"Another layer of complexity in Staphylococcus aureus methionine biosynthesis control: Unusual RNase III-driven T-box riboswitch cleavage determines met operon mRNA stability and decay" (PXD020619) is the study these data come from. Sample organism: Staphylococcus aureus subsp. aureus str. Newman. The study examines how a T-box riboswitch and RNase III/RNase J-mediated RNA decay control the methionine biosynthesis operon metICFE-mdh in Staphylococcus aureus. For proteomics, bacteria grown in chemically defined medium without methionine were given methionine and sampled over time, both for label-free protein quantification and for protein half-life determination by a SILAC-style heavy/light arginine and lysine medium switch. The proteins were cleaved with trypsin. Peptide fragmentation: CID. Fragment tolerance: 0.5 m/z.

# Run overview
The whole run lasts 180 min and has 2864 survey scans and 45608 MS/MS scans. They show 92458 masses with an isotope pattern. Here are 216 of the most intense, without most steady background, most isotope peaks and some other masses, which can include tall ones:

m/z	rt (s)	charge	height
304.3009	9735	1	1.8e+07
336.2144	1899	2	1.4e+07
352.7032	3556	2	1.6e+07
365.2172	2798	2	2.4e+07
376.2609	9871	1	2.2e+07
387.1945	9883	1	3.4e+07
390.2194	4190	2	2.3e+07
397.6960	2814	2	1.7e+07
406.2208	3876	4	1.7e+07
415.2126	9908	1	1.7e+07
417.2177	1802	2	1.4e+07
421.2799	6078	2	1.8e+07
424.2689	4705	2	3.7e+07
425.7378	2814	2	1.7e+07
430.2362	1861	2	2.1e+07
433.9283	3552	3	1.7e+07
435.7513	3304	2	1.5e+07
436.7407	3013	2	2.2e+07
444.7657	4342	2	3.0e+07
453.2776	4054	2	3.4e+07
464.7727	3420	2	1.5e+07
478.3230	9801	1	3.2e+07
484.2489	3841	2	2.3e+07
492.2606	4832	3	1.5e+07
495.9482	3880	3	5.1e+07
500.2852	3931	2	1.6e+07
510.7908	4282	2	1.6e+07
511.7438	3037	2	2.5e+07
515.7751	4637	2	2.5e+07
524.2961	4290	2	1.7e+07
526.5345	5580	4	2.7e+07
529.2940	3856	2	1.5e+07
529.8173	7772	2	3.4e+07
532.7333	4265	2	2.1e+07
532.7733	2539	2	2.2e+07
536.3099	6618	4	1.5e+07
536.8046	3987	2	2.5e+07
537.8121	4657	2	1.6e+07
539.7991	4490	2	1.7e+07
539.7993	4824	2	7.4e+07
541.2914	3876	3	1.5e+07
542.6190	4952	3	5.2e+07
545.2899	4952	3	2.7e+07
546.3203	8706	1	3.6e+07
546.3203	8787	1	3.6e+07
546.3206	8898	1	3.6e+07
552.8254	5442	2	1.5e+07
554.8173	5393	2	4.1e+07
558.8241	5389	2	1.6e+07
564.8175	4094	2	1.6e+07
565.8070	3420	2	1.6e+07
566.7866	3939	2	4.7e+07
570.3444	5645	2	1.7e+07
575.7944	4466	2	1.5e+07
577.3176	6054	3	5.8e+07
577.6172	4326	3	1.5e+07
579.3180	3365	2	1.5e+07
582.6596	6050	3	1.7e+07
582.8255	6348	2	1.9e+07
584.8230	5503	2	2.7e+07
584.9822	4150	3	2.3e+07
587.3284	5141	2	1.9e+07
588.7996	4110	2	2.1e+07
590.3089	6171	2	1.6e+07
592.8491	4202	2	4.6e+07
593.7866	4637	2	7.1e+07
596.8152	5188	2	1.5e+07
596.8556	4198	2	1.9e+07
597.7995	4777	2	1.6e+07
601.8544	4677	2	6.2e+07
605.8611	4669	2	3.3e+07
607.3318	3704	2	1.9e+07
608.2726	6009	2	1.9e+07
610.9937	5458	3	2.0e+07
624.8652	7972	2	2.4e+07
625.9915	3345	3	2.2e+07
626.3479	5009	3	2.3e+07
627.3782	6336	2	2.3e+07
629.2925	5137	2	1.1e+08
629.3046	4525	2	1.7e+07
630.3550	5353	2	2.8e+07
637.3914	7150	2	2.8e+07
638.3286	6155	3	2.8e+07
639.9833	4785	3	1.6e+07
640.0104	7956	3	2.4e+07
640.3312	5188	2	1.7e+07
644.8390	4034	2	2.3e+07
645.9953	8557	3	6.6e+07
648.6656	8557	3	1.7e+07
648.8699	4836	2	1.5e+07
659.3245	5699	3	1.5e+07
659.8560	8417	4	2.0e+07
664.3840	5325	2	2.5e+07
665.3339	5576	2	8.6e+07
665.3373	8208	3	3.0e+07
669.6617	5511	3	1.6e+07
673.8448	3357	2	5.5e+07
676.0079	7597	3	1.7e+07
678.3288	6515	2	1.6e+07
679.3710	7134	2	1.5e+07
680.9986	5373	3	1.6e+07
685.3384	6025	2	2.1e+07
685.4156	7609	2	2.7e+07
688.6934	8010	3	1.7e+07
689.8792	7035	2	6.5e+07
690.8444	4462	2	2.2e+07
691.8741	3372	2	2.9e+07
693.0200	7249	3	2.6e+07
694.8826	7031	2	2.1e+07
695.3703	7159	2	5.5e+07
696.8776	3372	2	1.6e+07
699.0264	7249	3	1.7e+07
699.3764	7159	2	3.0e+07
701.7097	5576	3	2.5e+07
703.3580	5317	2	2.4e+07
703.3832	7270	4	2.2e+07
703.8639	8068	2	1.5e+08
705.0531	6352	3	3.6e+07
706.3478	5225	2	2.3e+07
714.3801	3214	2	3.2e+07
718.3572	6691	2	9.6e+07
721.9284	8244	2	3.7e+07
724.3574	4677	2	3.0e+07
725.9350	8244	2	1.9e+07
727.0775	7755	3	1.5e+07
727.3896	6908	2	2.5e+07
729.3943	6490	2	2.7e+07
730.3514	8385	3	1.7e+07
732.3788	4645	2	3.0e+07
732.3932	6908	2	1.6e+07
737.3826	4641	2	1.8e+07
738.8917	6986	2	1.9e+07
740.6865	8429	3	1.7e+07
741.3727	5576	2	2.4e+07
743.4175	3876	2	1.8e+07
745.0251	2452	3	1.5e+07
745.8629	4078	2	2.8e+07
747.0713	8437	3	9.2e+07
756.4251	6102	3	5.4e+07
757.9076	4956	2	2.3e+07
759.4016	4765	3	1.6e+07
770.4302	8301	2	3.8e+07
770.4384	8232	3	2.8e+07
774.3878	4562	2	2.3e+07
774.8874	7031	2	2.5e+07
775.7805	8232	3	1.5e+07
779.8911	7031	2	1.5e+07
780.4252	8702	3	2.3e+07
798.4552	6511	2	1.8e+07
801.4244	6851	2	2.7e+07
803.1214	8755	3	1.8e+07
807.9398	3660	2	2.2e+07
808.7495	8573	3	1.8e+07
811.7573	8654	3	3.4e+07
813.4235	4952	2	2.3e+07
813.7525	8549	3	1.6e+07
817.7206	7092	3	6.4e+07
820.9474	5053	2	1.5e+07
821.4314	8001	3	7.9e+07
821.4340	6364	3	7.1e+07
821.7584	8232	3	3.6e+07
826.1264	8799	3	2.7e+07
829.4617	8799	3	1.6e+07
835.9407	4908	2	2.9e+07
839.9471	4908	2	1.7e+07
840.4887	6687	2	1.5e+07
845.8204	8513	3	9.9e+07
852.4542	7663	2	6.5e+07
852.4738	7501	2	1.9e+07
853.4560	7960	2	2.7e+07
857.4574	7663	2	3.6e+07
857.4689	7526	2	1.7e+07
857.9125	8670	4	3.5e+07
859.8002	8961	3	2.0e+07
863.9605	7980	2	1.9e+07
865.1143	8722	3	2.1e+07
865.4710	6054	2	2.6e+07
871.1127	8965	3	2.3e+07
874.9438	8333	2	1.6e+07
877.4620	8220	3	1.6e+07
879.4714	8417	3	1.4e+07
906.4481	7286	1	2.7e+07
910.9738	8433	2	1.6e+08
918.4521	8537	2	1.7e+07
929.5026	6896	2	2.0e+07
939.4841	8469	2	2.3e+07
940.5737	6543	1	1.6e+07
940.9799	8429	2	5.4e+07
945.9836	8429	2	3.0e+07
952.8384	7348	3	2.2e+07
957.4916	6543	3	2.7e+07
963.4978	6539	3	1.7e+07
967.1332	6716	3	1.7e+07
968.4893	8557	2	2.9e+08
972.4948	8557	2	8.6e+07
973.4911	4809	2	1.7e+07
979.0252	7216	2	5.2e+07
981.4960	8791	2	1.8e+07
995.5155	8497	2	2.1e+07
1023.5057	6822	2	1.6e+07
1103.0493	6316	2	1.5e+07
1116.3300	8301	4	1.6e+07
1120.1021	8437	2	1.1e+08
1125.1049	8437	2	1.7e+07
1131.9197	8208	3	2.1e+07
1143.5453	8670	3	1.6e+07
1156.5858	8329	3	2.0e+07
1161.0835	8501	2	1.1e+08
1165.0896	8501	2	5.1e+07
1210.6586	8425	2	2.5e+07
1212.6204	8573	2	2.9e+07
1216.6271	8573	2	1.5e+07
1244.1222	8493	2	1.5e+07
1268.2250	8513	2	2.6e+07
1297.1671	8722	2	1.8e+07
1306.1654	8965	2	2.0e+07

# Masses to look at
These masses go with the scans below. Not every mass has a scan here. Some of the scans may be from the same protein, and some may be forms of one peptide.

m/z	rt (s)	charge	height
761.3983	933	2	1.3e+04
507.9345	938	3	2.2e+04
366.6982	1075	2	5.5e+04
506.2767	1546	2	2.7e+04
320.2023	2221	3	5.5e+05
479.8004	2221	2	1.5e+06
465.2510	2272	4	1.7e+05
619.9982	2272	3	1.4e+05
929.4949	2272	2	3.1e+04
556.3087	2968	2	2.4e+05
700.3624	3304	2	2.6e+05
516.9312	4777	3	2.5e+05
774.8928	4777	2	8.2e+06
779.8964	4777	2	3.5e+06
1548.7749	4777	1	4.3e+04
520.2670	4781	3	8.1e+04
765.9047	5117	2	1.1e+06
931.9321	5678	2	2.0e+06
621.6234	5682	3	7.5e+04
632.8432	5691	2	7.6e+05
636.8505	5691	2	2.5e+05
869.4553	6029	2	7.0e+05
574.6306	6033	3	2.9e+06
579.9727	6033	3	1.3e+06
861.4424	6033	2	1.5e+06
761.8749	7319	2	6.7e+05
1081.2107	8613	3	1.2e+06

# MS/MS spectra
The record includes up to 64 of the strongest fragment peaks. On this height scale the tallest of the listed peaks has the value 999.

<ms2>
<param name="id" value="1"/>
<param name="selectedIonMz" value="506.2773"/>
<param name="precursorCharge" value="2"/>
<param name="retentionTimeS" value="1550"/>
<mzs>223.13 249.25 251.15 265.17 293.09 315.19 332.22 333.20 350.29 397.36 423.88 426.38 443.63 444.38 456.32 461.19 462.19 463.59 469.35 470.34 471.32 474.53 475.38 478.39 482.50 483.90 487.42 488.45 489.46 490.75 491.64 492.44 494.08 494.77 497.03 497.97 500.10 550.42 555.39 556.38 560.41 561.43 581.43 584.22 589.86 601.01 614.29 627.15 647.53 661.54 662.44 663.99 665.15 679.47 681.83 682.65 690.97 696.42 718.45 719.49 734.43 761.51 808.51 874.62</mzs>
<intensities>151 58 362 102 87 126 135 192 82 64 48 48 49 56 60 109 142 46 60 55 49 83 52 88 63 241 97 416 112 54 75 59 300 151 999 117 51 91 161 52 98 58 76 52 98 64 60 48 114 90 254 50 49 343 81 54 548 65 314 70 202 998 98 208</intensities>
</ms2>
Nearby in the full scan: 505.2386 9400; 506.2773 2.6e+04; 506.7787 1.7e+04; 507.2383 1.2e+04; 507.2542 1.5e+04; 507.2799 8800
Ranked matches:
* HLVTVEEK[Carbamidomethyl] - uncertain, 50%
* HLVTVEE[Carbamidomethyl]K - outside chance, 25%
* another sequence or form - outside chance, 25%
Source protein: Large ribosomal subunit protein uL30 (rpmD, A6QJ74), if the peptide is right
Peak assignments, taking the likeliest candidate: 497.03: p-H2O²⁺, 761.51: y6, 251.15: b2, 679.47: b6, 662.44: y5, 874.62: y7, 333.20: y2, 223.13: a2, 462.19: y3, 332.22: b3-H2O, 315.19: y2-H2O, 808.51: b7, 550.42: b5, 661.54: b6-H2O, 350.29: b3, 444.38: y3-H2O

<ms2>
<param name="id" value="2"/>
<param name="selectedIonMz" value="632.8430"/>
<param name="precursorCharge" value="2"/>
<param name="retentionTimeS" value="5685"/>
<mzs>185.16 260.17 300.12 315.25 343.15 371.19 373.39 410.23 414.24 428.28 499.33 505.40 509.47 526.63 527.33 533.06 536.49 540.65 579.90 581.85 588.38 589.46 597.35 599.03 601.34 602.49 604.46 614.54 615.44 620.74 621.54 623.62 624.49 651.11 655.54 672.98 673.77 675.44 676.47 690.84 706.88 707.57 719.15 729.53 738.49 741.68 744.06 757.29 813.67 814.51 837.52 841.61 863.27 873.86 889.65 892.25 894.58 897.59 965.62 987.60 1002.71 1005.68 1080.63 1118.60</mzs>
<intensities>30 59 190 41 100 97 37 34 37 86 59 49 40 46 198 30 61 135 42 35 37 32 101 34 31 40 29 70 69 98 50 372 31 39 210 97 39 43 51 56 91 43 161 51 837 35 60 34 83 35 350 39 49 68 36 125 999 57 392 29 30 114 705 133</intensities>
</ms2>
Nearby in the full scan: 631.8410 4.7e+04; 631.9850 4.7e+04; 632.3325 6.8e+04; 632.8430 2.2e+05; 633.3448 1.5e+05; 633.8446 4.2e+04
Ranked matches:
* ALDAGVDSYILK - secure, 99%
Source protein: Response regulator protein VraR (vraR, Q7A2Q1)
Peak assignments: 894.58: y8, 738.49: y6, 1080.63: y10, 965.62: y9, 837.52: y7, 527.33: b6, 300.12: b3, 1118.60: b11, 1005.68: b10, 597.35: y11²⁺, 343.15: a4, 371.19: b4, 428.28: b5, 536.49: y4, 260.17: y2, 499.33: a6, 729.53: b8, 509.47: b6-H2O, 373.39: y3, 410.23: b5-H2O, 185.16: b2, 987.60: b10-H2O

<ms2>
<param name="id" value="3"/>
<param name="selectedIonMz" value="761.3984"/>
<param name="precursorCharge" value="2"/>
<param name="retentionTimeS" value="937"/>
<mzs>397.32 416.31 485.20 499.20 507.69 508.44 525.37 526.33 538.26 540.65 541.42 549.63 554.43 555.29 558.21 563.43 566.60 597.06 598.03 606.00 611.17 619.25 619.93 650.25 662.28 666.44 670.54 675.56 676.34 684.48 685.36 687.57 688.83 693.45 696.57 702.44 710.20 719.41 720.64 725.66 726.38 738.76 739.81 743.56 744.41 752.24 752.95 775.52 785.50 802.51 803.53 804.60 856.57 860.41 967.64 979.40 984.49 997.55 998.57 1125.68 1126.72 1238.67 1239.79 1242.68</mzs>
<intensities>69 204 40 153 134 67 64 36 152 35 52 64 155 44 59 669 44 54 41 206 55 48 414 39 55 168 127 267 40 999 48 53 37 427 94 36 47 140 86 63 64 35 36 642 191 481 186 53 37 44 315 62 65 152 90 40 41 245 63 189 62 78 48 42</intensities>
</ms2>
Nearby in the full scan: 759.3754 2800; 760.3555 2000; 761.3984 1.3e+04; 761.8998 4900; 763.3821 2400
Ranked matches:
* LR[Label:13C(6)15N(4)]EEQHGHQIEK[Label:13C(6)15N(2)] - secure, 99%
Source protein: Ketol-acid reductoisomerase (NADP(+)) (ilvC, A6QIQ2)
Peak assignments: 684.48: b11²⁺, 563.43: b9²⁺, 752.24: p-H2O²⁺, 619.93: b10²⁺, 803.53: b6, 997.55: b8, 1125.68: b9, 666.44: b5, 538.26: b4, 860.41: b7, 719.41: y6, 967.64: y8-NH3, 1238.67: b10, 397.32: y3, 856.57: y7, 525.37: y4, 998.57: b8+i, 1126.72: b9+i, 804.60: b6+i, 662.28: y5, 775.52: a6, 1239.79: b10+i, 1242.68: y10, 984.49: y8, 979.40: b8-H2O, 785.50: b6-H2O, 702.44: y6-NH3

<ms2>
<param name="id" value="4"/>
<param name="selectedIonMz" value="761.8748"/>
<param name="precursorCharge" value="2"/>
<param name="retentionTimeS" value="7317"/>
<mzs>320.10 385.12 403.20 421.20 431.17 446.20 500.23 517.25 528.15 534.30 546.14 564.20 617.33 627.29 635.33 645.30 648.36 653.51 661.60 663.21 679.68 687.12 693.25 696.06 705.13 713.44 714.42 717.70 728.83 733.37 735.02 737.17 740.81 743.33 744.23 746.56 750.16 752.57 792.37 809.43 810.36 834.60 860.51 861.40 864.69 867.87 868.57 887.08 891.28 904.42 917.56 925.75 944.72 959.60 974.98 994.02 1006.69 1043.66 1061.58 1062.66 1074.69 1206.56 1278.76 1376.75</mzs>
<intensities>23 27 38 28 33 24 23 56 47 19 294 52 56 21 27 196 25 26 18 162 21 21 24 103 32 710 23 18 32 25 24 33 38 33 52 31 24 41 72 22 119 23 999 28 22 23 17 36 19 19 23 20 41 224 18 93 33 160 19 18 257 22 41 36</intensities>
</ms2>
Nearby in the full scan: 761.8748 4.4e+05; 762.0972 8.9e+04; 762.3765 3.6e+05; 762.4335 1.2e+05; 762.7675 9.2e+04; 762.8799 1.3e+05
Ranked matches:
* EDGFDVFPVAEAVK - secure, 99%
Source protein: Ketol-acid reductoisomerase (NADP(+)) (ilvC, A6QIQ2)
Peak assignments: 860.51: y8, 713.44: y7, 546.14: b5-H2O, 1074.69: y10, 959.60: y9, 645.30: b6-H2O, 663.21: b6, 810.36: b7, 792.37: b7-H2O, 517.25: y5, 564.20: b5, 1278.76: y12, 431.17: b4-H2O, 421.20: a4, 861.40: y8+i, 635.33: a6, 446.20: y4, 500.23: y5-NH3, 714.42: y7+i, 1206.56: b11

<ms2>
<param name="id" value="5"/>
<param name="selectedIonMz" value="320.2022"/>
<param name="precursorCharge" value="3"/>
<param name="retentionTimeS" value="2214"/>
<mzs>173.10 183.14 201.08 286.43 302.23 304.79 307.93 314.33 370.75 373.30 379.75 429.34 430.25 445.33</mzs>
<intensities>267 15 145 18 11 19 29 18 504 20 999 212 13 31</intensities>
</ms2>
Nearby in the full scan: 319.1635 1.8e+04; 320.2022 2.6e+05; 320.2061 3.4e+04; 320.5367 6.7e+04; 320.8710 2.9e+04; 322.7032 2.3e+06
Ranked matches:
* TVEALGLKK - probable, 90%
Source protein: Large ribosomal subunit protein uL30 (rpmD, A6QJ74)
Peak assignments: 379.75: y7²⁺, 370.75: y7-H2O²⁺, 173.10: a2, 429.34: y8²⁺, 201.08: b2 or b4²⁺, 445.33: y4

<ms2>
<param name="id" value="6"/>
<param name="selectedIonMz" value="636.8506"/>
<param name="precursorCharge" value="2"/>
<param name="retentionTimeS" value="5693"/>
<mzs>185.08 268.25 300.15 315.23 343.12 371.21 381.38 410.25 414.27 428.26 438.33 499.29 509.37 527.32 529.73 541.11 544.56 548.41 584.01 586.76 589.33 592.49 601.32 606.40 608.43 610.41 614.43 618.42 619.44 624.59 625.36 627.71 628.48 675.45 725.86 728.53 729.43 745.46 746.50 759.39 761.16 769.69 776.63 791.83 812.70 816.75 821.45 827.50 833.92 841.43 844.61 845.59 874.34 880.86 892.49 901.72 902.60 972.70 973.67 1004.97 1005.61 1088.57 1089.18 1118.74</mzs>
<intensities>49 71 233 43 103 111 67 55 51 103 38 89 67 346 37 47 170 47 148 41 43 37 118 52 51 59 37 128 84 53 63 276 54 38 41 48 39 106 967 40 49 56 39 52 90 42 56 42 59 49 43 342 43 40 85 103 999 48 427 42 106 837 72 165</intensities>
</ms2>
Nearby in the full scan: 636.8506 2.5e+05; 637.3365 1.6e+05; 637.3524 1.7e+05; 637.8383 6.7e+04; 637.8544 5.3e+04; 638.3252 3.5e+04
Compared with scan 2, the neutral mass is about 8.02 Da heavier. The peaks in common include scan 2's b2, b3, b4, b5, b6, b10 and b11. Moved by the same mass: that scan's y2 to 268.25, y3 to 381.38, y4 to 544.56, y6 to 746.50, y7 to 845.59.
Ranked matches:
* ALDAGVDSYILK[Label:13C(6)15N(2)] - secure, 99%
Source protein: Response regulator protein VraR (vraR, Q7A2Q1)
Peak assignments: 902.60: y8, 746.50: y6, 1088.57: y10, 973.67: y9, 527.32: b6, 845.59: y7, 627.71: p-H2O²⁺, 300.15: b3, 544.56: y4, 1118.74: b11, 601.32: y11²⁺, 371.21: b4, 1005.61: b10, 428.26: b5, 892.49: b9, 268.25: y2, 381.38: y3, 509.37: b6-H2O, 410.25: b5-H2O, 185.08: b2, 728.53: y6-H2O, 827.50: y7-H2O

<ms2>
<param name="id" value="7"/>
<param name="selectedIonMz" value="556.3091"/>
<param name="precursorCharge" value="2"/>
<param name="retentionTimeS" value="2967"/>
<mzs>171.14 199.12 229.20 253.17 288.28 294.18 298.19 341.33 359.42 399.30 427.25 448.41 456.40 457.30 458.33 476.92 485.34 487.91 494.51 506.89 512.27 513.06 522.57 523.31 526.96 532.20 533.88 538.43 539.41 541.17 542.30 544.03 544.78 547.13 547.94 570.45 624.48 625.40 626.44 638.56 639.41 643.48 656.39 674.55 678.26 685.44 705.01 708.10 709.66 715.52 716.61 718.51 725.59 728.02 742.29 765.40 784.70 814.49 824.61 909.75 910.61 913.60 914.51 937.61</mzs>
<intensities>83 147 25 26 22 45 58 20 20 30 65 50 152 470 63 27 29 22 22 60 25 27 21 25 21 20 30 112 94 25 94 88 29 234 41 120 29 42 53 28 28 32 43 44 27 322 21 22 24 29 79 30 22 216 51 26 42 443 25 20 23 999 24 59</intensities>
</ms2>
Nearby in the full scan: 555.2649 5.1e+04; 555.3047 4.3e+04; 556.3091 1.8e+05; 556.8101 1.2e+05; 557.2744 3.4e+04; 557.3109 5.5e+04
Ranked matches:
* VVVEDNPAIR - secure, 99%
Source protein: Large ribosomal subunit protein uL30 (rpmD, A6QJ74)
Peak assignments: 913.60: y8, 457.30: y8²⁺, 814.49: y7, 685.44: y6, 547.13: p-H2O²⁺, 456.40: y4, 199.12: b2, 570.45: y5, 542.30: b5, 171.14: a2, 427.25: b4, 506.89: y9²⁺, 937.61: b9, 656.39: b6, 399.30: a4, 824.61: b8, 914.51: y8+i, 288.28: y2, 341.33: y3-H2O, 359.42: y3

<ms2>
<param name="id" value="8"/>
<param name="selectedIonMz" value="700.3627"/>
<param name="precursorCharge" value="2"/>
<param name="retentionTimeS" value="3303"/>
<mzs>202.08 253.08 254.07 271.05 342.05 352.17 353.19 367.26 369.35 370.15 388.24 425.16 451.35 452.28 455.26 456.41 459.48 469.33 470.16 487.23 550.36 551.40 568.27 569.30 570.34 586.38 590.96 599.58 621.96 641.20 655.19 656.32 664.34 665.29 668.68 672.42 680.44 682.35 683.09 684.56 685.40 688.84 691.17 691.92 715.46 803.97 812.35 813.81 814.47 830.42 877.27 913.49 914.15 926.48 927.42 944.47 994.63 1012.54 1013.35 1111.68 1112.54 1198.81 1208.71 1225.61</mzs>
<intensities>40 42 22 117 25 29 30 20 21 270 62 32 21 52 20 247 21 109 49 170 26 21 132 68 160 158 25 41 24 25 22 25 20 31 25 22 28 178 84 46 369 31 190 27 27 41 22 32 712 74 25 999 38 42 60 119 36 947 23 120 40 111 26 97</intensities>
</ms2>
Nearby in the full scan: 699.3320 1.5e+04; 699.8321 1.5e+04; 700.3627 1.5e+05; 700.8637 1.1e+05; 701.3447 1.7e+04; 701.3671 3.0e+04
Compared with scan 7, this peptide measures about 288.11 Da heavier. Shared peaks include scan 7's y4, y5, y6, y7 and y8. Moved by the same mass: that scan's b2 to 487.23 (b5 here), b4 to 715.46 (b7 here), b5 to 830.42 (b8 here), b6 to 944.47 (b9 here), b8 to 1112.54 (b11 here).
Ranked matches:
* NSSVVVEDNPAIR - secure, 99%
Source protein: Large ribosomal subunit protein uL30 (rpmD, A6QJ74)
Peak assignments: 913.49: y8, 1012.54: y9, 814.47: y7, 685.40: y6, 370.15: b4-H2O, 456.41: y4, 691.17: p-H2O²⁺, 487.23: b5, 570.34: y5, 586.38: b6, 568.27: b6-H2O, 1111.68: y10, 944.47: b9, 271.05: b3-H2O, 1198.81: y11, 469.33: b5-H2O, 1225.61: b12, 830.42: b8, 388.24: b4, 927.42: b9-NH3, 926.48: b9-H2O, 202.08: b2, 1112.54: b11, 994.63: y9-H2O, 715.46: b7, 1208.71: b12-NH3, 1013.35: y9+i, 812.35: b8-H2O

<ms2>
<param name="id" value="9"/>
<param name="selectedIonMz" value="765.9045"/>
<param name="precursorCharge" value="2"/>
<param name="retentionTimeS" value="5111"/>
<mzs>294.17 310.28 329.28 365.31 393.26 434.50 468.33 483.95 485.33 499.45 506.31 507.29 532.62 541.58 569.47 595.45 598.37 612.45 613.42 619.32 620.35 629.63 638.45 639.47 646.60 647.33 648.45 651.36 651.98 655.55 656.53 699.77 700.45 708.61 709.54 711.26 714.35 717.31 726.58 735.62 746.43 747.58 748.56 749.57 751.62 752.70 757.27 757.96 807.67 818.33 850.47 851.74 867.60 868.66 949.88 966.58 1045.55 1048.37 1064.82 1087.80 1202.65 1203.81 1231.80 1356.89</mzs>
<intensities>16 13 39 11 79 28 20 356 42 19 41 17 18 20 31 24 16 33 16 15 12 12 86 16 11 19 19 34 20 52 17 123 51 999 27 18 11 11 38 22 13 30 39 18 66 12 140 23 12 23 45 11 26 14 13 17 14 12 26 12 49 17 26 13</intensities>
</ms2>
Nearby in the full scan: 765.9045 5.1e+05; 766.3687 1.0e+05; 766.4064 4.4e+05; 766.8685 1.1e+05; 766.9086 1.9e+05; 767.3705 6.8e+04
Ranked matches:
* DNGYDVVIGIRPGR - favoured, 80%
* DNGYDVVIGLRPGR - outside chance, 15%
Source protein: Ketol-acid reductoisomerase (NADP(+)) (ilvC, A6QIQ2)
Peak assignments, taking the likeliest candidate: 708.61: y13²⁺, 483.95: y9²⁺, 757.27: p-H2O²⁺, 699.77: y13-H2O²⁺, 638.45: y6-NH3, 751.62: y7-NH3, 655.55: y6, 1202.65: b11, 850.47: y8-NH3, 485.33: y4, 329.28: y3, 651.36: y12²⁺, 434.50: y8²⁺, 867.60: y8, 468.33: y4-NH3, 1203.81: b11+i, 656.53: y6+i, 639.47: y6-NH3+i, 868.66: y8+i, 752.70: y7-NH3+i

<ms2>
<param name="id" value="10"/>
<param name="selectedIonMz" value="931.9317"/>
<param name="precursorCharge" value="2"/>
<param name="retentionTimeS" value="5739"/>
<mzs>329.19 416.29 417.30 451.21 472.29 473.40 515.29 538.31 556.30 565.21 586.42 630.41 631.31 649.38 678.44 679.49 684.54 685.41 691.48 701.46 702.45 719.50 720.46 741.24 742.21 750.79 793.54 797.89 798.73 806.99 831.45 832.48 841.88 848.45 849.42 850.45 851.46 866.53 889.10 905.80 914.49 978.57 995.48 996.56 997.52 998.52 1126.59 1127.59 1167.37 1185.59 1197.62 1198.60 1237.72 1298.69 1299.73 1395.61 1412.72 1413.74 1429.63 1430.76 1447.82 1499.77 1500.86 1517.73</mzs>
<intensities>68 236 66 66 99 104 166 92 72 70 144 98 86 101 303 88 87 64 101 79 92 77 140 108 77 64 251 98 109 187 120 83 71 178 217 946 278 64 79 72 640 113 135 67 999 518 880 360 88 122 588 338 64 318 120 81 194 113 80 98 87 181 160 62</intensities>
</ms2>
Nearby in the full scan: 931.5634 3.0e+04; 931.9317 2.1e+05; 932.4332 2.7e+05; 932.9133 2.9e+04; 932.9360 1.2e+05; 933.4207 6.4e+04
Ranked matches:
* YSISNTAEFGDYVSGPR - secure, 99%
Source protein: Ketol-acid reductoisomerase (NADP(+)) (ilvC, A6QIQ2)
Peak assignments: 997.52: y9, 850.45: y8, 1126.59: y10, 1197.62: y11, 998.52: y9+i, 1127.59: y10+i, 1198.60: y11+i, 1298.69: y12, 678.44: y6, 851.46: y8+i, 793.54: y7, 416.29: y4, 849.42: b8-NH3, 1412.72: y13, 806.99: y15²⁺, 1499.77: y14, 848.45: b8-H2O, 515.29: y5, 1500.86: y14+i, 720.46: b7-NH3, 995.48: b9-H2O, 1185.59: b11, 1299.73: y12+i, 1413.74: y13+i, 649.38: b6-NH3, 1430.76: b13-NH3, 679.49: y6+i, 1447.82: b13, 1395.61: y13-NH3, 1429.63: b13-H2O, 719.50: b7-H2O, 565.21: b5, 329.19: y3, 451.21: b4, 417.30: y4+i, 866.53: b8, 1517.73: b14-NH3

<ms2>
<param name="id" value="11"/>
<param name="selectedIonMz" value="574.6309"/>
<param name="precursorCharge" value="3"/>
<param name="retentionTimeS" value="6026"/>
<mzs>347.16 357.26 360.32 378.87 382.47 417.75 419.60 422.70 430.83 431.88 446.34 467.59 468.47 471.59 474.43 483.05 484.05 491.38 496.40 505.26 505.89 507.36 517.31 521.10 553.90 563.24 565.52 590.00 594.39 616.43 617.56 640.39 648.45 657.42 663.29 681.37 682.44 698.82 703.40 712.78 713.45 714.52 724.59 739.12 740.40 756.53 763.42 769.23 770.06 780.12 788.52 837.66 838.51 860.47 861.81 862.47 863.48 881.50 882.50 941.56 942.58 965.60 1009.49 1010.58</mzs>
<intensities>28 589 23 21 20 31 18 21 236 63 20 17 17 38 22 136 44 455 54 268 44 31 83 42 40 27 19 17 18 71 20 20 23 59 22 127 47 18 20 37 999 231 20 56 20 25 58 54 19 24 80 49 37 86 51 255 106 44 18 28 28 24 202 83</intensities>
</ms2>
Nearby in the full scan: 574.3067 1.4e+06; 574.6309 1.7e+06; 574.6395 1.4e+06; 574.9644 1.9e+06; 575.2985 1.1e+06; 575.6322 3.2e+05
Relative to scan 4, the neutral mass is about 199.14 Da heavier. Shared peaks include scan 4's y4, y5, y7 and y8. Shifted by that mass: that scan's b5 to 763.42 (b7 here), b6 to 862.47 (b8 here), b7 to 1009.49 (b9 here).
Ranked matches:
* AKEDGFDVFPVAEAVK - secure, 99%
Source protein: Ketol-acid reductoisomerase (NADP(+)) (ilvC, A6QIQ2)
Peak assignments: 713.45: y7, 357.26: y7²⁺, 505.26: b9²⁺, 862.47: b8, 430.83: y8²⁺, 714.52: y7+i, 1009.49: b9, 863.48: b8+i, 860.47: y8, 517.31: y5, 1010.58: b9+i, 788.52: b15²⁺, 616.43: y6, 763.42: b7, 553.90: b10²⁺, 942.58: y9-NH3, 941.56: y9-H2O, 648.45: b6, 617.56: y6+i, 446.34: y4

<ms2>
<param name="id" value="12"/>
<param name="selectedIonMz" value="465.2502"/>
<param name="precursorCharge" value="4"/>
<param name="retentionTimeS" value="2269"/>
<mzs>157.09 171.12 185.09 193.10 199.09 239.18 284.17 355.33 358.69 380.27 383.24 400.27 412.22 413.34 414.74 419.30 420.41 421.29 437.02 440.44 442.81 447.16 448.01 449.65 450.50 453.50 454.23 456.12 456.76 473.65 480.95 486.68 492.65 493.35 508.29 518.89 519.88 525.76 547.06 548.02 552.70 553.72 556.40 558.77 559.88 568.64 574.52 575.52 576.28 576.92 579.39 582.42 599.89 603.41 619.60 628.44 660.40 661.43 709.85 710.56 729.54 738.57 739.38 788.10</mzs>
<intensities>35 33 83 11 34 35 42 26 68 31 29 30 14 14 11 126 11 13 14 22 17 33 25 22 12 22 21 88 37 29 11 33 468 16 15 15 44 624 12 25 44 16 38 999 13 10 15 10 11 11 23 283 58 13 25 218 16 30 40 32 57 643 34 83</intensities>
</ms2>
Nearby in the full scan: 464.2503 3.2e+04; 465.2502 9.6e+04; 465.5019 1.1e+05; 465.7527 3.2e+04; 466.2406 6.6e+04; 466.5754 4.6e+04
Ranked matches:
* IAVVGYGSQGHAHAQNLK[Label:13C(6)15N(2)] - secure, 99%
Source protein: Ketol-acid reductoisomerase (NADP(+)) (ilvC, A6QIQ2)
Peak assignments: 558.77: y16³⁺, 738.57: y14²⁺, 525.76: y15³⁺, 492.65: y9²⁺ or y14³⁺, 582.42: y17³⁺, 628.44: y12²⁺, 419.30: y12³⁺, 185.09: b2, 788.10: y15²⁺, 599.89: y11²⁺, 284.17: b3, 709.85: y13²⁺, 556.40: y10²⁺, 157.09: a2, 383.24: b4, 440.44: b5

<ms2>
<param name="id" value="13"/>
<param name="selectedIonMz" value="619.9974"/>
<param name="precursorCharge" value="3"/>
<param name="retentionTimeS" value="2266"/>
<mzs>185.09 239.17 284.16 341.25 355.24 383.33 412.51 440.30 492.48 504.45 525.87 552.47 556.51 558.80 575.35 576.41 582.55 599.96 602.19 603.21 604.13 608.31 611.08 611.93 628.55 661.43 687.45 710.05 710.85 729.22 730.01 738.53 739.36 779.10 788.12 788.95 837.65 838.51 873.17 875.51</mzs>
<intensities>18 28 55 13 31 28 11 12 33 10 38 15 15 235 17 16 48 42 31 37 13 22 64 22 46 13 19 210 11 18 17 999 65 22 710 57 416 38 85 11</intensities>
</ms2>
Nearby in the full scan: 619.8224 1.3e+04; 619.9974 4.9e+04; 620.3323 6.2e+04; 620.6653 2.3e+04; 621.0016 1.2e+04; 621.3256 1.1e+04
The same neutral mass as scan 12, in a different charge state and at about the same time. The peaks in common include scan 12's b3, b4, y11²⁺, y12²⁺, y13²⁺, y14²⁺, y15²⁺ and y16³⁺.
Ranked matches:
* IAVVGYGSQGHAHAQNLK[Label:13C(6)15N(2)] - secure, 99%
Source protein: Ketol-acid reductoisomerase (NADP(+)) (ilvC, A6QIQ2)
Peak assignments: 738.53: y14²⁺, 788.12: y15²⁺, 837.65: y16²⁺, 558.80: y16³⁺, 710.05: y13²⁺, 873.17: y17²⁺, 284.16: b3, 628.55: y12²⁺, 599.96: y11²⁺, 603.21: b6, 355.24: a4, 383.33: b4, 604.13: b6+i

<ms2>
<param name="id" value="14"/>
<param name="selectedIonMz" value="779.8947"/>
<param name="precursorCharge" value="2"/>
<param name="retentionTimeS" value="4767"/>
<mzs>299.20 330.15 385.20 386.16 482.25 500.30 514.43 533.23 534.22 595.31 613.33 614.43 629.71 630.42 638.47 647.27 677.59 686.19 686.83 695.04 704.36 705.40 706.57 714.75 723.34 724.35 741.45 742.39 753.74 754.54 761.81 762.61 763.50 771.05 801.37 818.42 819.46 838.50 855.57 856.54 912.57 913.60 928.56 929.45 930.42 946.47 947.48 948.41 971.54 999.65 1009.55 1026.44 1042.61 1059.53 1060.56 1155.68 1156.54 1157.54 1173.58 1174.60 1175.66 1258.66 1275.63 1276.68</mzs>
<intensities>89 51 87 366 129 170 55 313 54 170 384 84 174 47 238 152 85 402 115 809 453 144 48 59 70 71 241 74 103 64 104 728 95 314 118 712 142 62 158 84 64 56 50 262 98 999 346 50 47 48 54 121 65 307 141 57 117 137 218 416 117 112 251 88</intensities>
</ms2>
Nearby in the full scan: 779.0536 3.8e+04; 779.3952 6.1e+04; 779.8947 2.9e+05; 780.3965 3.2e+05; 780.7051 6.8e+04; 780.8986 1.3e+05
Ranked matches:
* AVLTDIQNGNFSNR[Label:13C(6)15N(4)] - secure, 99%
Source protein: Ketol-acid reductoisomerase (NADP(+)) (ilvC, A6QIQ2)
Peak assignments: 946.47: y8, 695.04: y12²⁺, 818.42: y7, 704.36: y6, 1174.60: y10, 613.33: b6, 386.16: y3, 947.48: y8+i, 771.05: p-H2O²⁺, 533.23: y4, 1059.53: y9, 929.45: y8-NH3, 1275.63: y11, 741.45: b7, 638.47: y11²⁺, 1173.58: b11, 595.31: b6-H2O, 500.30: b5, 855.57: b8, 647.27: y5, 705.40: y6+i, 819.46: y7+i, 1060.56: y9+i, 1157.54: y10-NH3, 482.25: b5-H2O, 1026.44: b10, 801.37: y7-NH3, 1156.54: b11-NH3 or y10-H2O, 1175.66: y10+i, 1258.66: y11-NH3, 930.42: y8-NH3+i, 299.20: y2, 1276.68: y11+i, 385.20: b4, 614.43: b6+i, 856.54: b8+i, 742.39: b7+i, 724.35: b7-NH3, 723.34: b7-H2O, 1042.61: y9-NH3, 912.57: b9, 838.50: b8-NH3, 1155.68: b11-H2O, 534.22: y4+i, 1009.55: b10-NH3, 928.56: y8-H2O, 630.42: y5-NH3

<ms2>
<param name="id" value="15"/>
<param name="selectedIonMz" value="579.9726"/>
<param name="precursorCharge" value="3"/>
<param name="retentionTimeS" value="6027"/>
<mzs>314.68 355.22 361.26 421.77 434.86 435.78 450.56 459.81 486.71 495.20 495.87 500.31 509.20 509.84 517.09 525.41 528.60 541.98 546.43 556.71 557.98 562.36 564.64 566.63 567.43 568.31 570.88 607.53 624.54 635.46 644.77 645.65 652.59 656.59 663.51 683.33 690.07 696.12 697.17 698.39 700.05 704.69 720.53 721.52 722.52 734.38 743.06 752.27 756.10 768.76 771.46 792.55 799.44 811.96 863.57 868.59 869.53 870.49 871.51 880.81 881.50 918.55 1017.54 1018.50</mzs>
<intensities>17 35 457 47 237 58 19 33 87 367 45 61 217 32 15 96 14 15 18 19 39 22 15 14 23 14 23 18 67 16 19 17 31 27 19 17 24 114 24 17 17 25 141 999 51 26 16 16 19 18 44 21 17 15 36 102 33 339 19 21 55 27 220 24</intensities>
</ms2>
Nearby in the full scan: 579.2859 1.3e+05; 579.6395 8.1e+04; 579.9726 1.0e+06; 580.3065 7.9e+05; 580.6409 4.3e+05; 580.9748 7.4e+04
Ranked matches:
* AK[Label:13C(6)15N(2)]EDGFDVFPVAEAVK[Label:13C(6)15N(2)] - secure, 99%
Source protein: Ketol-acid reductoisomerase (NADP(+)) (ilvC, A6QIQ2)
Peak assignments: 721.52: y7, 361.26: y7²⁺, 870.49: b8, 434.86: y8²⁺, 1017.54: b9, 509.20: b9²⁺ or b5, 868.59: y8, 525.41: y5, 624.54: y6, 500.31: b9-H2O²⁺, 722.52: y7+i, 771.46: b7, 557.98: b10²⁺, 869.53: y8+i, 1018.50: b9+i, 792.55: b15²⁺, 871.51: b8+i

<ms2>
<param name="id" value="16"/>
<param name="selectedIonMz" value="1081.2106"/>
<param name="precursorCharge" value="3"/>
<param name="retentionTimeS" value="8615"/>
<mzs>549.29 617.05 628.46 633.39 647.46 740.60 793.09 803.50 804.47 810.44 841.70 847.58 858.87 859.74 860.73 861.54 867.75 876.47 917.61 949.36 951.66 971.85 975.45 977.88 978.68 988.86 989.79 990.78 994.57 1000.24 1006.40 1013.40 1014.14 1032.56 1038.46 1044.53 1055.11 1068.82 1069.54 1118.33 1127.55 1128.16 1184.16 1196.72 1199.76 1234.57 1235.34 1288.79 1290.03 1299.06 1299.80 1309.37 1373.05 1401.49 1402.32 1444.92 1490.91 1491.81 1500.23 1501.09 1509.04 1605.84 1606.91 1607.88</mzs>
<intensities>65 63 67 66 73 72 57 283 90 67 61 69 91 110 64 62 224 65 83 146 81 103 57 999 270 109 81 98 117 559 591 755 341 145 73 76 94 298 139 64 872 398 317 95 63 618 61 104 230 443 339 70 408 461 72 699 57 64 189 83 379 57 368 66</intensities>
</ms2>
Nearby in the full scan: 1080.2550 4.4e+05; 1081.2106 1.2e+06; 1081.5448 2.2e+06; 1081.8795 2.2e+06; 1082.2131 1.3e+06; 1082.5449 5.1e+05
Ranked matches:
* LIQSGFETLVEAGYQPELAYFEVLHEMK - probable, 90%
Source protein: Ketol-acid reductoisomerase (NADP(+)) (ilvC, A6QIQ2)
Peak assignments: 977.88: y16²⁺, 1127.55: y19²⁺, 1013.40: y17²⁺, 1234.57: y21²⁺, 1299.06: y22²⁺, 1509.04: y12 or b14, 1068.82: y18-H2O²⁺, 803.50: y13²⁺, 1290.03: y22-H2O²⁺, 867.75: y14²⁺ or b16²⁺, 949.36: y15²⁺, 1032.56: y8, 988.86: b18²⁺, 1288.79: b12, 971.85: b9-H2O, 858.87: b16-H2O²⁺ or y14-H2O²⁺, 628.46: b6-H2O, 633.39: y15³⁺, 876.47: b8, 1118.33: y19-H2O²⁺, 1199.76: b11-H2O, 1605.84: y13

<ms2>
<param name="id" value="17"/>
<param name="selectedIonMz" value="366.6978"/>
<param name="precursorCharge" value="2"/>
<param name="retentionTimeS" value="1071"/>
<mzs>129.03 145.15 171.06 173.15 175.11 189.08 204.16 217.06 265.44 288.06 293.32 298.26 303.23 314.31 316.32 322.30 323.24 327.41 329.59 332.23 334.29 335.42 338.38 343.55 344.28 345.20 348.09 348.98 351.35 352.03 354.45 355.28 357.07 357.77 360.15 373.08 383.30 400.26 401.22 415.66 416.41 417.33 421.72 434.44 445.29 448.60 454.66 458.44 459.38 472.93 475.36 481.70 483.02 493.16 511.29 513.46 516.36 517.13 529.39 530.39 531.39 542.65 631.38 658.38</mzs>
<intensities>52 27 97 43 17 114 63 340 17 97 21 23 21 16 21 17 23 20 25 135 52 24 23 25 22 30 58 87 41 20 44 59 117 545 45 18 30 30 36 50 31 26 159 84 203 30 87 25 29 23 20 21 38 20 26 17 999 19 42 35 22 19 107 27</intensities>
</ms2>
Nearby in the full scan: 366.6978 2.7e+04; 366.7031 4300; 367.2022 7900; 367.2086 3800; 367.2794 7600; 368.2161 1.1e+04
Ranked matches:
* TDALQGK - secure, 99%
Source protein: Ketol-acid reductoisomerase (NADP(+)) (ilvC, A6QIQ2)
Peak assignments: 516.36: y5, 357.77: p-H2O²⁺, 217.06: b2, 445.29: y4, 332.23: y3, 189.08: a2, 631.38: y6, 288.06: b3, 204.16: y2, 529.39: b5, 401.22: b4, 383.30: b4-H2O, 511.29: b5-H2O

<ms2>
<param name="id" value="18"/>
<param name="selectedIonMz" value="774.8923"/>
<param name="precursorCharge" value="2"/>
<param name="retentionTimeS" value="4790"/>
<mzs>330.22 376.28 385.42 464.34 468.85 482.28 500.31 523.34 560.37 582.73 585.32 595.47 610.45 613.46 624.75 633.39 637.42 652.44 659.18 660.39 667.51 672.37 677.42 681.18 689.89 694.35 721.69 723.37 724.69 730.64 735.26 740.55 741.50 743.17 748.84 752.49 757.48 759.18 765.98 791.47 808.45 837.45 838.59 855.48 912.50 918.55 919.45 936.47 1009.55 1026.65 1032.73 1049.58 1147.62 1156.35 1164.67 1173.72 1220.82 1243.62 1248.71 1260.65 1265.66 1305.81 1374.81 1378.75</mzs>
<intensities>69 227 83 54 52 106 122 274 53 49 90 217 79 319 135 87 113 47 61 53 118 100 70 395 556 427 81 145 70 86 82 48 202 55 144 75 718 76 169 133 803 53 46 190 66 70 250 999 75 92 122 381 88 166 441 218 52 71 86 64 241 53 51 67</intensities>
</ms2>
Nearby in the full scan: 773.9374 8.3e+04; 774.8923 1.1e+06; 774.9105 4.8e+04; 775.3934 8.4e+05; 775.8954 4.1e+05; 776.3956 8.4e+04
Compared with scan 14, the neutral mass is about 10.00 Da lighter. The peaks in common include scan 14's b4, b5, b6, b7, b8, b9, b10 and b11. Moved by the same mass: that scan's y3 to 376.28, y4 to 523.34, y5 to 637.42, y6 to 694.35, y7 to 808.45.
Ranked matches:
* AVLTDIQNGNFSNR - secure, 99%
Source protein: Ketol-acid reductoisomerase (NADP(+)) (ilvC, A6QIQ2)
Peak assignments: 936.47: y8, 808.45: y7, 689.89: y12²⁺, 1164.67: y10, 694.35: y6, 1049.58: y9, 613.46: b6, 523.34: y4, 919.45: y8-NH3, 1265.66: y11, 376.28: y3, 1173.72: b11, 595.47: b6-H2O, 741.50: b7, 855.48: b8, 765.98: p-H2O²⁺, 791.47: y7-NH3, 500.31: b5, 637.42: y5, 482.28: b5-H2O, 1026.65: b10, 1147.62: y10-NH3, 633.39: y11²⁺, 730.64: y13-H2O²⁺, 1248.71: y11-NH3, 385.42: b4, 1009.55: b10-NH3, 1243.62: b12-NH3, 677.42: y6-NH3, 918.55: y8-H2O, 1378.75: y12, 912.50: b9, 1260.65: b12, 837.45: b8-H2O, 468.85: y8²⁺, 1374.81: b13

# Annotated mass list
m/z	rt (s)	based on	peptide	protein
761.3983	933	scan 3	LR[Label:13C(6)15N(4)]EEQHGHQIEK[Label:13C(6)15N(2)]	ilvC
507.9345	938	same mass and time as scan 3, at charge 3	LR[Label:13C(6)15N(4)]EEQHGHQIEK[Label:13C(6)15N(2)]	ilvC
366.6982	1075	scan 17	TDALQGK	ilvC
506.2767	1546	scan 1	HLVTVEEK[Carbamidomethyl] (uncertain)	rpmD, if the peptide is right
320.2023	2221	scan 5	TVEALGLKK	rpmD
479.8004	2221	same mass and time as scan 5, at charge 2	TVEALGLKK	rpmD
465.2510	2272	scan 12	IAVVGYGSQGHAHAQNLK[Label:13C(6)15N(2)]	ilvC
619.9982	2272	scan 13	IAVVGYGSQGHAHAQNLK[Label:13C(6)15N(2)]	ilvC
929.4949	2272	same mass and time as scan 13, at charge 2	IAVVGYGSQGHAHAQNLK[Label:13C(6)15N(2)]	ilvC
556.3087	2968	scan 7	VVVEDNPAIR	rpmD
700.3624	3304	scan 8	NSSVVVEDNPAIR	rpmD
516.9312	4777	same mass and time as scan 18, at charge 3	AVLTDIQNGNFSNR	ilvC
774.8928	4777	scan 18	AVLTDIQNGNFSNR	ilvC
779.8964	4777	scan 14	AVLTDIQNGNFSNR[Label:13C(6)15N(4)]	ilvC
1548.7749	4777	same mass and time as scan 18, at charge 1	AVLTDIQNGNFSNR	ilvC
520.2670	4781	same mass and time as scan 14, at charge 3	AVLTDIQNGNFSNR[Label:13C(6)15N(4)]	ilvC
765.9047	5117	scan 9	DNGYDVVIGIRPGR (I or L uncertain)	ilvC
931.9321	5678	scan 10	YSISNTAEFGDYVSGPR	ilvC
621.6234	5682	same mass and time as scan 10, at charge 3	YSISNTAEFGDYVSGPR	ilvC
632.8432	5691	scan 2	ALDAGVDSYILK	vraR
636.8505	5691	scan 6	ALDAGVDSYILK[Label:13C(6)15N(2)]	vraR
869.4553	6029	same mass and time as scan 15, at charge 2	AK[Label:13C(6)15N(2)]EDGFDVFPVAEAVK[Label:13C(6)15N(2)]	ilvC
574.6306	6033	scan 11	AKEDGFDVFPVAEAVK	ilvC
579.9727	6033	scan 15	AK[Label:13C(6)15N(2)]EDGFDVFPVAEAVK[Label:13C(6)15N(2)]	ilvC
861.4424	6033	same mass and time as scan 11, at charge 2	AKEDGFDVFPVAEAVK	ilvC
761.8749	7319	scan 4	EDGFDVFPVAEAVK	ilvC
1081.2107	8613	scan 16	LIQSGFETLVEAGYQPELAYFEVLHEMK	ilvC

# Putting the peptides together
- Scans 3, 4, 9, 10, 11, 12, 13, 14, 15, 16, 17 and 18: 9 peptides of Ketol-acid reductoisomerase (NADP(+)) (ilvC, A6QIQ2). These scans cover residues 12-18, 20-51, 56-71, 205-232, 248-264, 276-289 and 304-315 of its 334 residues.
- Scans 5, 7 and 8: 3 peptides of Large ribosomal subunit protein uL30 (rpmD, A6QJ74). These scans cover residues 22-30 and 32-44 of its 59 residues. Scan 1 may belong here too.